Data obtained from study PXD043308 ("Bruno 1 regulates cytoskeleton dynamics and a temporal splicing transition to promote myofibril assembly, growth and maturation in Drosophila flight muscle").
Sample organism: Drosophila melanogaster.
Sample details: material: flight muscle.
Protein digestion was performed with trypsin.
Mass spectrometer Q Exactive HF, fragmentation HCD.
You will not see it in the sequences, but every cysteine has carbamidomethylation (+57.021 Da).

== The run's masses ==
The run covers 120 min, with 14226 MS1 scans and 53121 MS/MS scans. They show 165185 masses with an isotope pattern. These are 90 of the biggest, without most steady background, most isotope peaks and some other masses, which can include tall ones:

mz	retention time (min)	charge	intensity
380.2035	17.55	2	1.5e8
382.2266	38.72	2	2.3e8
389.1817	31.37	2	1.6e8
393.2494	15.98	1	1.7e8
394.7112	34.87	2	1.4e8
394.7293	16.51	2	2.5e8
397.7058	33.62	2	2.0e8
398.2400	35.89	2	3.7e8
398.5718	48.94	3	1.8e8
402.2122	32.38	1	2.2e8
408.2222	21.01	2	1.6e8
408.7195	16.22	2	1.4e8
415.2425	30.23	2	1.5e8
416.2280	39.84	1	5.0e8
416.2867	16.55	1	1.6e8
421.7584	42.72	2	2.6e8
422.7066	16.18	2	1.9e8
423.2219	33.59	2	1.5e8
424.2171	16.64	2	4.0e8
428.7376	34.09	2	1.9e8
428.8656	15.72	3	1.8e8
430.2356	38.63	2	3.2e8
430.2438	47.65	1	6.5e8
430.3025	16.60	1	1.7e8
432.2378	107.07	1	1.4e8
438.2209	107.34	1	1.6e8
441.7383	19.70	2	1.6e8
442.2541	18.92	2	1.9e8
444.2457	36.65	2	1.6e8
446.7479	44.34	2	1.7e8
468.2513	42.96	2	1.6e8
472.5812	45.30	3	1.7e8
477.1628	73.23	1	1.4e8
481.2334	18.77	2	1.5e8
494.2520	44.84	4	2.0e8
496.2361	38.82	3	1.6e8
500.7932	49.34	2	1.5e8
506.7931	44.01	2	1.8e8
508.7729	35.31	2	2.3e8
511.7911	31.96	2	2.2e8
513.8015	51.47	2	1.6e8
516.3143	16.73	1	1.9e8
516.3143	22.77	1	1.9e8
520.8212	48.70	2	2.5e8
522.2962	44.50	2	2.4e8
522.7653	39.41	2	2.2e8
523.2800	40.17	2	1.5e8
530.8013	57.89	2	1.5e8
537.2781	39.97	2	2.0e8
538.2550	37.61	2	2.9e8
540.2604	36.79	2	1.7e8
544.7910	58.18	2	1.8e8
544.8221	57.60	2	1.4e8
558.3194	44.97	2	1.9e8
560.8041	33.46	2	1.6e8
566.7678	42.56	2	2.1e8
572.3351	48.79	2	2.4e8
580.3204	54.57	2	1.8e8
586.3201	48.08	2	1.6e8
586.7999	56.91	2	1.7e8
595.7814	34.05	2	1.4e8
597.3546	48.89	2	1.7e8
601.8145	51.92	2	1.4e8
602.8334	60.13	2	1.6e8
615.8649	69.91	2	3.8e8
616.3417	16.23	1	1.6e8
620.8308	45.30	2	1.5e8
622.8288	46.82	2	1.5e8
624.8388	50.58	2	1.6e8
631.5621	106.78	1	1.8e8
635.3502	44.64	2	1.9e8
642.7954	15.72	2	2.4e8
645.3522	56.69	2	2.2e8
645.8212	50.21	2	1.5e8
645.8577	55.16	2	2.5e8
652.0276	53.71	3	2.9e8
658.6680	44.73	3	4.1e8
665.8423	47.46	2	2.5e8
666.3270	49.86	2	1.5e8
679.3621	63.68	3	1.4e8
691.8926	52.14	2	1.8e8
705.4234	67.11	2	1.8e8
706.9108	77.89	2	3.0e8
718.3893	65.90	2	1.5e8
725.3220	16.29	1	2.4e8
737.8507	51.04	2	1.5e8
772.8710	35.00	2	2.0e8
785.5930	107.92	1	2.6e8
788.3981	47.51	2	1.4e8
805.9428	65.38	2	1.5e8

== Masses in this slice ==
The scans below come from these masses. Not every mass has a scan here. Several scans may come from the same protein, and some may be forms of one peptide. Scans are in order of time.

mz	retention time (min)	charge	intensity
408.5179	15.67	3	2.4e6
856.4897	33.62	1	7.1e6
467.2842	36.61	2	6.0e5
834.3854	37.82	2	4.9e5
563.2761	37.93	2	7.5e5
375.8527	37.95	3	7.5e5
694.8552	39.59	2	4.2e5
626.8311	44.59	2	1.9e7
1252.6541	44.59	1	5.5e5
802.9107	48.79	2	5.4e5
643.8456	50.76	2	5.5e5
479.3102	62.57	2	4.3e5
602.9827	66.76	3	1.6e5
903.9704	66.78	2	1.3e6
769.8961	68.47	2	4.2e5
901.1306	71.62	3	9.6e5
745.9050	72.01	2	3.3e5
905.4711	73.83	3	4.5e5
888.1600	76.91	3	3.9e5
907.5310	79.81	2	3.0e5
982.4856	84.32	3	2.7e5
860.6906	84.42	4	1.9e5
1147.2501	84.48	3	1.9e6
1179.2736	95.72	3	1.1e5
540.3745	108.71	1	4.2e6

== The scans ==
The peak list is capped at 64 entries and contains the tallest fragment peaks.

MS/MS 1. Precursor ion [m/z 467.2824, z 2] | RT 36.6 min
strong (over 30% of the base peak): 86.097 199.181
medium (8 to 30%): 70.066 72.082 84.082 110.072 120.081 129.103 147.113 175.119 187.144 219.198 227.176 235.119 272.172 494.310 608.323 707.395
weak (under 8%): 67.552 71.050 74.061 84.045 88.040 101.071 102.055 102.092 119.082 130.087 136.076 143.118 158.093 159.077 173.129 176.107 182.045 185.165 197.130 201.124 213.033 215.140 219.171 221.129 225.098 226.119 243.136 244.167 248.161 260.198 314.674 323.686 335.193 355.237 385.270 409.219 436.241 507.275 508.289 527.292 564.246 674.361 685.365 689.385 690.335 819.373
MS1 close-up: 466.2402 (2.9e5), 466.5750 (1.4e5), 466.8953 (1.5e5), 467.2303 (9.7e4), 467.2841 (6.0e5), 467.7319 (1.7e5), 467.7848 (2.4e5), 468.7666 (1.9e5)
Matches:
  LLVTATSTK [very likely]
Interpreted peaks:
147.113	y1
248.161	y2
335.193	y3
436.241	y4
507.275	y5
608.323	y6
707.395	y7
227.176	b2
129.103	y1-H2O
130.087	y1-NH3
689.385	y7-H2O
199.181	a2
173.129	int. VT-CO
201.124	int. VT
72.082	Imm-V
74.061	Imm-T
84.082	Imm-K-NH3
86.097	Imm-L/I

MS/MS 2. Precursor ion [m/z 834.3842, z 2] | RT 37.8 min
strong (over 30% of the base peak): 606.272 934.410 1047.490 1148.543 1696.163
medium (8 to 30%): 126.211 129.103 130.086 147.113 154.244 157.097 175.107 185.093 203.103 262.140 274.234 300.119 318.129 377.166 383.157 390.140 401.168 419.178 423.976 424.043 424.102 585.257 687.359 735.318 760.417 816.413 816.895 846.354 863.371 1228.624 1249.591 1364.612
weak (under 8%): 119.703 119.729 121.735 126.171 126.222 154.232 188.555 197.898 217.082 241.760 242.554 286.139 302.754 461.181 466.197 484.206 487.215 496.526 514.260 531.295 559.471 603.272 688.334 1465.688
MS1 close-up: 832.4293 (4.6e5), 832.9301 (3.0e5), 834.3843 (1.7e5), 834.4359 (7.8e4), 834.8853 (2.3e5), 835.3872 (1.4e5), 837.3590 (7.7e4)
Matches:
  TTTDTTIAQETQDDK [near certain]
Interpreted peaks:
147.113	y1
262.140	y2
377.166	y3
606.272	y5
735.318	y6
863.371	y7
934.410	y8
1047.490	y9
1148.543	y10
1249.591	y11
1364.612	y12
203.103	b2
419.178	b4
129.103	y1-H2O
130.086	y1-NH3
487.215	y4-H2O
846.354	y7-NH3
185.093	b2-H2O
286.139	b3-H2O
401.168	b4-H2O
175.107	a2
217.082	int. TD
300.119	int. TTD-H2O
318.129	int. TTD

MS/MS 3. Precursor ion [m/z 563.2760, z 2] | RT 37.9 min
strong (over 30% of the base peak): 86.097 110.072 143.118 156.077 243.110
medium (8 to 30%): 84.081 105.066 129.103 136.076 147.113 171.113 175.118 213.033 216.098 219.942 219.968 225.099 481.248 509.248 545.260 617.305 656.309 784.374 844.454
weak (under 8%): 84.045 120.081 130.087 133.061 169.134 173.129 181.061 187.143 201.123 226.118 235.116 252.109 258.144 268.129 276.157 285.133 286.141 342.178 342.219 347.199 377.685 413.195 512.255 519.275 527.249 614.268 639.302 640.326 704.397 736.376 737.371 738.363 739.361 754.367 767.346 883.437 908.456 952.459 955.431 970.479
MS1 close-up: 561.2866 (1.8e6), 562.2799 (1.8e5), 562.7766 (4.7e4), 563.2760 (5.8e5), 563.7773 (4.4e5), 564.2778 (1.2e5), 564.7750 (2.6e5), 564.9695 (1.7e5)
Matches:
  GLSNHFQVSH [near certain]
Interpreted peaks:
156.077	y1
243.110	y2
342.178	y3
617.305	y5
754.367	y6
377.685	y6 2+
955.431	y8
171.113	b2
258.144	b3
509.248	b5
656.309	b6
784.374	b7
883.437	b8
970.479	b9
225.099	y2-H2O
767.346	b7-NH3
952.459	b9-H2O
143.118	a2
481.248	a5
173.129	int. LS-CO
201.123	int. LS
252.109	int. NH
285.133	int. HF
413.195	int. HFQ
84.045	Imm-Q-NH3
86.097	Imm-L/I
110.072	Imm-H
120.081	Imm-F

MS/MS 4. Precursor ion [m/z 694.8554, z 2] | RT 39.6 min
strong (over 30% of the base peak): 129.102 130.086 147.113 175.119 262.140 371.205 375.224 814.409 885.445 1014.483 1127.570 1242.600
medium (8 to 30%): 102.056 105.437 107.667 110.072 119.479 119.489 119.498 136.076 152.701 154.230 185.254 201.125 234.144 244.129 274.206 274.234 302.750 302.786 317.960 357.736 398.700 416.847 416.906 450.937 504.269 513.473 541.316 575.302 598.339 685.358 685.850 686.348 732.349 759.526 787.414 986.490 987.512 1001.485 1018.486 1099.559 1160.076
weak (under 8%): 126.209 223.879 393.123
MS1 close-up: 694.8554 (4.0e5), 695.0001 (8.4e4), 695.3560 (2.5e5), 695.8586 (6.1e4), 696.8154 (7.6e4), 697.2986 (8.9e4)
Matches:
  RVDVAGSEAELDK [near certain]
Interpreted peaks:
147.113	y1
262.140	y2
375.224	y3
504.269	y4
575.302	y5
1018.486	y10
371.205	b3
541.316	b5
598.339	b6
685.358	b7
814.409	b8
885.445	b9
1014.483	b10
1127.570	b11
1242.600	b12
129.102	y1-H2O
130.086	y1-NH3
244.129	y2-H2O
1001.485	y10-NH3
398.700	b8-H2O 2+
986.490	a10
685.850	parent-H2O 2+
686.348	parent-NH3 2+
102.056	Imm-E

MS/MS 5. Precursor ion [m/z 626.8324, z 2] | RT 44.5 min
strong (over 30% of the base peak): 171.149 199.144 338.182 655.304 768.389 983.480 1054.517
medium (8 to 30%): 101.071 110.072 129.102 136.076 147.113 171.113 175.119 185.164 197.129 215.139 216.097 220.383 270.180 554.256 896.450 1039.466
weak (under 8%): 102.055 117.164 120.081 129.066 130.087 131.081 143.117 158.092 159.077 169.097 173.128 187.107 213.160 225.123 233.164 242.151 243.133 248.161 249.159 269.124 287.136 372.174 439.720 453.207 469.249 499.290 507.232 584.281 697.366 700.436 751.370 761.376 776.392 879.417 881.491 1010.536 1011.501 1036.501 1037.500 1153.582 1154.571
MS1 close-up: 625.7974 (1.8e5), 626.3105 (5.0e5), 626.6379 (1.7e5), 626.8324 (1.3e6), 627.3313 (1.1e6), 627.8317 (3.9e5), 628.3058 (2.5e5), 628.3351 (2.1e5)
Matches:
  VVASQLTTDYR [near certain]
Interpreted peaks:
175.119	y1
338.182	y2
453.207	y3
554.256	y4
655.304	y5
768.389	y6
896.450	y7
983.480	y8
1054.517	y9
1153.582	y10
199.144	b2
270.180	b3
158.092	y1-NH3
879.417	y7-NH3
439.720	y7-H2O 2+
1036.501	y9-H2O
171.149	a2
131.081	int. AS-CO
143.117	int. VA-CO
159.077	int. AS
171.113	int. VA
197.129	int. LT-H2O
215.139	int. LT
216.097	int. SQ
242.151	int. QL
269.124	int. ASQ-H2O
287.136	int. ASQ
101.071	Imm-Q
136.076	Imm-Y
1037.500	y9-H2O isotope

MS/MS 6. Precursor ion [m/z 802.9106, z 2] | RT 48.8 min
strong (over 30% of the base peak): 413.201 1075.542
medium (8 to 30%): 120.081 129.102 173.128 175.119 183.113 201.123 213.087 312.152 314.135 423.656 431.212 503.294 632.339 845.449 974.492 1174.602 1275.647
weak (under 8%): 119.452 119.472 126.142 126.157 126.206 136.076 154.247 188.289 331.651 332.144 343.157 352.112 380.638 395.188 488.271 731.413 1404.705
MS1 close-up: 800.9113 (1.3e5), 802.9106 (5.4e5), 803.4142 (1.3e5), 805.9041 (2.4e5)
Matches:
  VTETVTENVESLQR [near certain]
Interpreted peaks:
175.119	y1
503.294	y4
632.339	y5
731.413	y6
845.449	y7
974.492	y8
1075.542	y9
1174.602	y10
1275.647	y11
1404.705	y12
201.123	b2
431.212	b4
183.113	b2-H2O
312.152	b3-H2O
413.201	b4-H2O
173.128	a2
314.135	int. TET-H2O
332.144	int. TET

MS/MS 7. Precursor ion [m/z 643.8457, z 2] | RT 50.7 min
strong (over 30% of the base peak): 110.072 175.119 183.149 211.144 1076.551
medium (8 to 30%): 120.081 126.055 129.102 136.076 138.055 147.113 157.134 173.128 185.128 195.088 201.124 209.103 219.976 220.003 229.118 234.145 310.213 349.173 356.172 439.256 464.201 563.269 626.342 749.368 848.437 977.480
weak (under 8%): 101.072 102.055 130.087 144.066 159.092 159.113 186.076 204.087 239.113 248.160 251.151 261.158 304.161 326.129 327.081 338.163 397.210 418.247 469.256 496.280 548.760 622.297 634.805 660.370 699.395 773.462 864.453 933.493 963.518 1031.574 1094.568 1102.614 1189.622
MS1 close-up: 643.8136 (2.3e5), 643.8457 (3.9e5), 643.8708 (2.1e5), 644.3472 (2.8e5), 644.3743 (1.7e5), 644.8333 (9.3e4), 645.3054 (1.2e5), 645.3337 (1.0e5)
Matches:
  PIVEVSVVDDSK [near certain]
Interpreted peaks:
147.113	y1
234.145	y2
349.173	y3
464.201	y4
563.269	y5
749.368	y7
848.437	y8
977.480	y9
1076.551	y10
1189.622	y11
211.144	b2
310.213	b3
439.256	b4
129.102	y1-H2O
130.087	y1-NH3
183.149	a2
201.124	int. VE-CO
229.118	int. VE
102.055	Imm-E

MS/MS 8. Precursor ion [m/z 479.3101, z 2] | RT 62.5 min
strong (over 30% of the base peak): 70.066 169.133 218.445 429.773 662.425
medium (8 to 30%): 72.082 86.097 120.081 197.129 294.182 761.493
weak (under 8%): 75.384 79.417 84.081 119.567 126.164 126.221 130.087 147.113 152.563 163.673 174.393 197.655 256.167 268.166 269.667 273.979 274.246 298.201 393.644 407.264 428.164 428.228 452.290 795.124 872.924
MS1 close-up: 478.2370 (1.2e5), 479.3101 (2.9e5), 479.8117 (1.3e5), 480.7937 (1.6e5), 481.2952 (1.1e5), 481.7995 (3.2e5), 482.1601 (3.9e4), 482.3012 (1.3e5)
Matches:
  VPVAIALFK [near certain]
Interpreted peaks:
147.113	y1
294.182	y2
407.264	y3
662.425	y6
761.493	y7
429.773	y8 2+
197.129	b2
130.087	y1-NH3
169.133	a2
256.167	int. AIA
268.166	int. PVA
452.290	int. PVAIA
70.066	Imm-P
72.082	Imm-V
84.081	Imm-K-NH3
86.097	Imm-L/I
120.081	Imm-F

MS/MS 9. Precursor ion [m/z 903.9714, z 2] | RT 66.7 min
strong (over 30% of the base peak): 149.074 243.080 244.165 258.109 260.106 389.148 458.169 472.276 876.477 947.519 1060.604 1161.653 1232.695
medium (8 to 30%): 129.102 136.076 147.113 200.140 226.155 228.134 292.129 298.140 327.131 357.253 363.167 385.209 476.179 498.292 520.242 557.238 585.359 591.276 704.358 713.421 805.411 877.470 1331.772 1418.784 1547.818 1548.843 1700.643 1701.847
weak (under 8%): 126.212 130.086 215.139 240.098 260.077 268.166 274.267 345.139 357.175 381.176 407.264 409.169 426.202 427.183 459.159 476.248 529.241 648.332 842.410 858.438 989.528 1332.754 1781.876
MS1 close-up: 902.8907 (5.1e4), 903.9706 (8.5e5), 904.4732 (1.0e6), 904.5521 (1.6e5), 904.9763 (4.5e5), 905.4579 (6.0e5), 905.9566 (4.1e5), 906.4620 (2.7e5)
Matches:
  MQESVATLAYQIDLPK [near certain]
Interpreted peaks:
147.113	y1
244.165	y2
357.253	y3
472.276	y4
585.359	y5
713.421	y6
876.477	y7
947.519	y8
1060.604	y9
1161.653	y10
1232.695	y11
1331.772	y12
1418.784	y13
1547.818	y14
260.106	b2
389.148	b3
476.179	b4
129.102	y1-H2O
130.086	y1-NH3
226.155	y2-H2O
243.080	b2-NH3
458.169	b4-H2O
459.159	b4-NH3
557.238	b5-H2O
842.410	b8-H2O
215.139	int. TL
240.098	int. QE-H2O
258.109	int. QE
292.129	int. YQ
327.131	int. QES-H2O
345.139	int. QES
357.175	int. QID
363.167	int. AYQ
476.248	int. LAYQ
520.242	int. YQID
136.076	Imm-Y

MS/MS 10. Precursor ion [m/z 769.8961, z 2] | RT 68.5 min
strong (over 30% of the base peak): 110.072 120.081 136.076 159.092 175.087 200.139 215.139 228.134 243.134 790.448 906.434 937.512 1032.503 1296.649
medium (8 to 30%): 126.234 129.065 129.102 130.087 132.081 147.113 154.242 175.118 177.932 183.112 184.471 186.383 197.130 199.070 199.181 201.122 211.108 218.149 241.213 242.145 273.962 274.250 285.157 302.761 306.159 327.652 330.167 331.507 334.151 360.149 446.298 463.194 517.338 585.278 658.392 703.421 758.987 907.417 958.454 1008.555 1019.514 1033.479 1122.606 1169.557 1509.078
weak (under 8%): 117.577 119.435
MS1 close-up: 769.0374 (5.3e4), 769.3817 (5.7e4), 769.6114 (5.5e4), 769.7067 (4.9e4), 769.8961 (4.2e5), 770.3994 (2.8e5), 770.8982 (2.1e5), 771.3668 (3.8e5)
Matches:
  LESSNAFSWASLVK [near certain]
Interpreted peaks:
147.113	y1
446.298	y4
517.338	y5
703.421	y6
790.448	y7
937.512	y8
1008.555	y9
1122.606	y10
1296.649	y12
243.134	b2
330.167	b3
129.102	y1-H2O
130.087	y1-NH3
215.139	a2
183.112	int. SL-H2O
201.122	int. SL
360.149	int. SSNA
120.081	Imm-F
159.092	Imm-W

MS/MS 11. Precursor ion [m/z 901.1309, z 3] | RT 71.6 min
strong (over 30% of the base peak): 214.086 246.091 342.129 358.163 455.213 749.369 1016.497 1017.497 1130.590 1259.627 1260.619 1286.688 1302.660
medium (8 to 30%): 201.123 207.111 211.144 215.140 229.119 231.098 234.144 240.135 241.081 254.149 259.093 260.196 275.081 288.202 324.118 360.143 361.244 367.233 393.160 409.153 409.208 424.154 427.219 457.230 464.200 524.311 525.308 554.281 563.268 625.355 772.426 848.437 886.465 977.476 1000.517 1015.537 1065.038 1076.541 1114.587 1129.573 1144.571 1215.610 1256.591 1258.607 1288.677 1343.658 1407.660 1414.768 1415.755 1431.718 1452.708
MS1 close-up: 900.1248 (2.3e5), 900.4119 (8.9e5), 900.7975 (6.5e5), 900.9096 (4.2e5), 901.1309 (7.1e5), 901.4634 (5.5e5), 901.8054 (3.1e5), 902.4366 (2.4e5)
Matches:
  EETLVEEVVEEKPIVEVSVVDDSK at M+1 [near certain]
Interpreted peaks:
234.144	y2
464.200	y4
563.268	y5
749.369	y7
848.437	y8
977.476	y9
1076.541	y10
1286.688	y12
1414.768	y13
772.426	y14 2+
886.465	y16 2+
1000.517	y18 2+
1065.038	y19 2+
1114.587	y20 2+
259.093	b2
360.143	b3
241.081	b2-H2O
342.129	b3-H2O
455.213	b4-H2O
554.281	b5-H2O
231.098	a2
358.163	int. VEE
457.230	int. VEEV
625.355	int. PIVEVS

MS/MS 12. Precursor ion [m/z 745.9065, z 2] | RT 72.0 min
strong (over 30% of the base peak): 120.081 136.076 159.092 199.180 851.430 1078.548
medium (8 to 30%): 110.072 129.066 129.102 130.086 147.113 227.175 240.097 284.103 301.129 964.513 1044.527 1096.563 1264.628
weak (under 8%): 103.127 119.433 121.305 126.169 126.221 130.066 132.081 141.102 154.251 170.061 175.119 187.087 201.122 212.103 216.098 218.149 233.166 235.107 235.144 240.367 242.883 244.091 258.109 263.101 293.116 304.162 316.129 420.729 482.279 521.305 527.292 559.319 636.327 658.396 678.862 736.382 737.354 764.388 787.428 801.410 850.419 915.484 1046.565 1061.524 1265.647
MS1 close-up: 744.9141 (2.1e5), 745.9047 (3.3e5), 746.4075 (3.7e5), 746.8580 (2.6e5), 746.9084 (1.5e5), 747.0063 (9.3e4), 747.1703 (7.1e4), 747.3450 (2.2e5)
Matches:
  LLWNLSQDNFLK [near certain]
Interpreted peaks:
147.113	y1
521.305	y4
636.327	y5
764.388	y6
851.430	y7
964.513	y8
1078.548	y9
1264.628	y10
227.175	b2
527.292	b4
129.102	y1-H2O
130.086	y1-NH3
1061.524	y9-NH3
199.180	a2
201.122	int. LS
216.098	int. SQ
244.091	int. QD
301.129	int. WN
120.081	Imm-F
159.092	Imm-W
Further peaks fit a co-eluting peptide: DFWEQEVAAIER/2 at m/z 746.86, with y1 175.119, b2 263.101, y2 304.162, y5 559.319, y7 787.428, y8 915.484, y9 1044.527

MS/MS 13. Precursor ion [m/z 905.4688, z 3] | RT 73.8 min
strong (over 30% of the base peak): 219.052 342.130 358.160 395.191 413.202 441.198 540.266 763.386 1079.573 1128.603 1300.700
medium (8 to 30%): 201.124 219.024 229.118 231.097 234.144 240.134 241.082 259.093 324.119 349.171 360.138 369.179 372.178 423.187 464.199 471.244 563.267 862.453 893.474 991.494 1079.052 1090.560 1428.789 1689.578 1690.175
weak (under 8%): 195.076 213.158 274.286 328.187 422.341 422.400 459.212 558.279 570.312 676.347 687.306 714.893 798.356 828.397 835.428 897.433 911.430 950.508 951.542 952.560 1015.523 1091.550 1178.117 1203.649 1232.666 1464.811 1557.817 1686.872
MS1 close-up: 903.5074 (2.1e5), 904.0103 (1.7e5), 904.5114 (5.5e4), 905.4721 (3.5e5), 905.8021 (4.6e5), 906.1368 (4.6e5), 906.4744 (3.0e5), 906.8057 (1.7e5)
Matches: unassigned

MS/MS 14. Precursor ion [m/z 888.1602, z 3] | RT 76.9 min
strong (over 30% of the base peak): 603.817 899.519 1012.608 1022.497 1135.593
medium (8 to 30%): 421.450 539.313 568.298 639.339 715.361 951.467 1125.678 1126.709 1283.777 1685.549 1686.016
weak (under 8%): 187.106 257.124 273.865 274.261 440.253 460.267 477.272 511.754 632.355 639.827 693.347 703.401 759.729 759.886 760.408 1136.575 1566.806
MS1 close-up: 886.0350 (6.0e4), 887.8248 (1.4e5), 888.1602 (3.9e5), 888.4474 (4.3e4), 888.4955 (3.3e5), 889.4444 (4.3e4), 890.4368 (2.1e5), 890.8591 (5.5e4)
Matches:
  ANAAATATHAAALAATSALLPVATAVVDK at M+1 [very likely]
Interpreted peaks:
632.355	y6
703.401	y7
899.519	y9
1012.608	y10
1125.678	y11
1283.777	y13
257.124	b3
951.467	b11
1022.497	b12
511.754	b12 2+
1135.593	b13
568.298	b13 2+
603.817	b14 2+
639.339	b15 2+
759.886	b18-H2O 2+
440.253	int. PVATA

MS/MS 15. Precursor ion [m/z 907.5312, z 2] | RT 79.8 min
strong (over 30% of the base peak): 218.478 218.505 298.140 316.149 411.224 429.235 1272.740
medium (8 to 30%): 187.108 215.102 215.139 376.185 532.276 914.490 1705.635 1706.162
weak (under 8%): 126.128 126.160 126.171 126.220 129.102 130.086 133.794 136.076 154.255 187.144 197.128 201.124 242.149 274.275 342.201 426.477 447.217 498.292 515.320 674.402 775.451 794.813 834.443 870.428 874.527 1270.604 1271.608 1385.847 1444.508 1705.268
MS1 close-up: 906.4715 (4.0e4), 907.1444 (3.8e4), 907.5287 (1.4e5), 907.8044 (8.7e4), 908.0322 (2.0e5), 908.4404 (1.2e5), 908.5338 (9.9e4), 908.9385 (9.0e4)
Matches:
  DVTLLPTTVVTSLDVIK [very likely]
Interpreted peaks:
674.402	y6
775.451	y7
874.527	y8
1272.740	y12
1385.847	y13
215.102	b2
316.149	b3
429.235	b4
129.102	y1-H2O
130.086	y1-NH3
298.140	b3-H2O
411.224	b4-H2O
187.108	a2
187.144	int. TL-CO
197.128	int. TL-H2O
201.124	int. VT
215.139	int. TL
498.292	int. PTTVV

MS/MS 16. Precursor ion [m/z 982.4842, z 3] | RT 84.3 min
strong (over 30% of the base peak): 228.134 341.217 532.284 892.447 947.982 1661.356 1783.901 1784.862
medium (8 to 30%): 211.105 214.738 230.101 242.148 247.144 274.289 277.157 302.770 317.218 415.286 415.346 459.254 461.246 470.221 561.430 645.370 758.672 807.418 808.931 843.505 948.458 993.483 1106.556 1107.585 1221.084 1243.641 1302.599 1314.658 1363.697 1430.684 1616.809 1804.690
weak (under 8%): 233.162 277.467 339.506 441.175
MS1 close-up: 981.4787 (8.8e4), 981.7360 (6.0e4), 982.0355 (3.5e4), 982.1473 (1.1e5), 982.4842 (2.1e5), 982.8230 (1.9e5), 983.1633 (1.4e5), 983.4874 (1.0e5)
Matches:
  LNLYLDDWQPASVDAHLADDLFDGLK at M+1 [very likely]
Interpreted peaks:
317.218	y3
807.418	y7
993.483	y9
1106.556	y10
1243.641	y11
1314.658	y12
1783.901	y17
892.447	y17 2+
1221.084	y22 2+
1302.599	y23 2+
228.134	b2
341.217	b3
211.105	b2-NH3
277.157	int. LY
470.221	int. PASVD

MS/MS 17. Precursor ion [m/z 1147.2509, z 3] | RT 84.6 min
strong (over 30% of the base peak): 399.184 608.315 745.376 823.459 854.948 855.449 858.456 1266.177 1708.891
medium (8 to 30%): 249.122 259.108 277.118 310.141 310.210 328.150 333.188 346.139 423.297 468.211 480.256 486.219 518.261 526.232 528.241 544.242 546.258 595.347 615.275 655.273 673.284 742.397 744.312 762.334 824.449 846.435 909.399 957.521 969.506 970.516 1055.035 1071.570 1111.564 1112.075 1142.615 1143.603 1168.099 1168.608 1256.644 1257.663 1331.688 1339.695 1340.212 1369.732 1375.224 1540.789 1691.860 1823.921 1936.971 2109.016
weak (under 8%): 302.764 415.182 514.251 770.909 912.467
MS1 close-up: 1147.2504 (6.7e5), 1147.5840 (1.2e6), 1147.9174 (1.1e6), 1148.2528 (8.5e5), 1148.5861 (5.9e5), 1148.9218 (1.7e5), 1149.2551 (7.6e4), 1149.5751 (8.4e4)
Matches:
  EFSPTEAFPVLLGDIDPAGNLNANVIHQFSAR [near certain]
Interpreted peaks:
333.188	y3
480.256	y4
608.315	y5
745.376	y6
858.456	y7
957.521	y8
1071.570	y9
1142.615	y10
1256.644	y11
1369.732	y12
742.397	y13 2+
1540.789	y14
770.909	y14 2+
1708.891	y16
854.948	y16 2+
1823.921	y17
912.467	y17 2+
1936.971	y18
2109.016	y20
1055.035	y20 2+
1111.564	y21 2+
1168.099	y22 2+
1266.177	y24 2+
1339.695	y25 2+
1375.224	y26 2+
277.118	b2
762.334	b7
909.399	b8
1331.688	b12
1691.860	y16-NH3
846.435	y16-NH3 2+
1257.663	y24-NH3 2+
259.108	b2-H2O
346.139	b3-H2O
544.242	b5-H2O
673.284	b6-H2O
744.312	b7-H2O
249.122	a2
310.141	int. PTE-H2O
310.210	int. PVL
328.150	int. PTE
399.184	int. PTEA
415.182	int. SPTE
423.297	int. PVLL
546.258	int. PTEAF
595.347	int. PVLLGD
855.449	y16 2+ isotope
1112.075	y21 2+ isotope
1168.608	y22 2+ isotope

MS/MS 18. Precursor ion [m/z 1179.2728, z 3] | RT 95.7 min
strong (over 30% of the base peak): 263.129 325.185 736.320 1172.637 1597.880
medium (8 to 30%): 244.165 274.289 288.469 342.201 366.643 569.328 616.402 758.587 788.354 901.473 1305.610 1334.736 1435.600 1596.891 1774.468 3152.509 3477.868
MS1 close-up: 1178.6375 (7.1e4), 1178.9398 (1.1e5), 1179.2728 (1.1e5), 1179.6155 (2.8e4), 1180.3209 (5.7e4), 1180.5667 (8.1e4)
Matches:
  IIDVQPAQEINIVEPVQIVEEVENVWNM(+15.99)NR at M+2 [toss-up]
Interpreted peaks:
736.320	y5
1435.600	y11
342.201	b3
569.328	b5
1334.736	b12

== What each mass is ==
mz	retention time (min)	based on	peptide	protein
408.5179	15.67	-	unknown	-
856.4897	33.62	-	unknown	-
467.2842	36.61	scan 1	LLVTATSTK	Msp300
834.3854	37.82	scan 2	TTTDTTIAQETQDDK	Msp300
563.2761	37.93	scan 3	GLSNHFQVSH	Tom40
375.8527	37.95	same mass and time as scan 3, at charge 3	GLSNHFQVSH	Tom40
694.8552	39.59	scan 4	RVDVAGSEAELDK	Msp300
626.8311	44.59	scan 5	VVASQLTTDYR	Tom40
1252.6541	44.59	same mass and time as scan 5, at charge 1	VVASQLTTDYR	Tom40
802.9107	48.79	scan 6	VTETVTENVESLQR	Msp300
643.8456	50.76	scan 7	PIVEVSVVDDSK	Msp300
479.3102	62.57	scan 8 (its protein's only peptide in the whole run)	VPVAIALFK	Hrd3 (rests on one peptide)
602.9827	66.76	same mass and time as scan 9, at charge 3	MQESVATLAYQIDLPK	Tom40
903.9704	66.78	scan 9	MQESVATLAYQIDLPK	Tom40
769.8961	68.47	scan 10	LESSNAFSWASLVK	Msp300
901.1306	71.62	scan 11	EETLVEEVVEEKPIVEVSVVDDSK at M+1	Msp300
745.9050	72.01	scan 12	LLWNLSQDNFLK	Msp300
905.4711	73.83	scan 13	unknown	-
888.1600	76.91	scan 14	ANAAATATHAAALAATSALLPVATAVVDK at M+1	Msp300
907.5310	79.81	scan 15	DVTLLPTTVVTSLDVIK	Msp300
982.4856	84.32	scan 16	LNLYLDDWQPASVDAHLADDLFDGLK at M+1	Msp300
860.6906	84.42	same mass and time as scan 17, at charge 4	EFSPTEAFPVLLGDIDPAGNLNANVIHQFSAR	Tom40
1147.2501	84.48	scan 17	EFSPTEAFPVLLGDIDPAGNLNANVIHQFSAR	Tom40
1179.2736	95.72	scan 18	IIDVQPAQEINIVEPVQIVEEVENVWNM(+15.99)NR at M+2 (uncertain)	Msp300, if the peptide is right
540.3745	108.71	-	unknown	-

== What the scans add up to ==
- Scans 1, 2, 4, 6, 7, 10, 11, 12, 14, 15 and 16: 11 peptides of Muscle-specific protein 300 kDa, isoform G (Msp300, M9MRJ4). These scans cover residues 1680-1696, 2052-2060, 2427-2440, 2996-3007, 3869-3882, 4279-4302, 9067-9078, 9097-9111, 9166-9204 and 9394-9422 of its 13540 residues. Scan 18 may belong here too.
- Scans 3, 5, 9 and 17: 4 peptides of Mitochondrial import receptor subunit TOM40 homolog 1 (Tom40, Q9U4L6). These scans cover residues 88-97, 120-151, 165-175 and 277-292 of its 344 residues.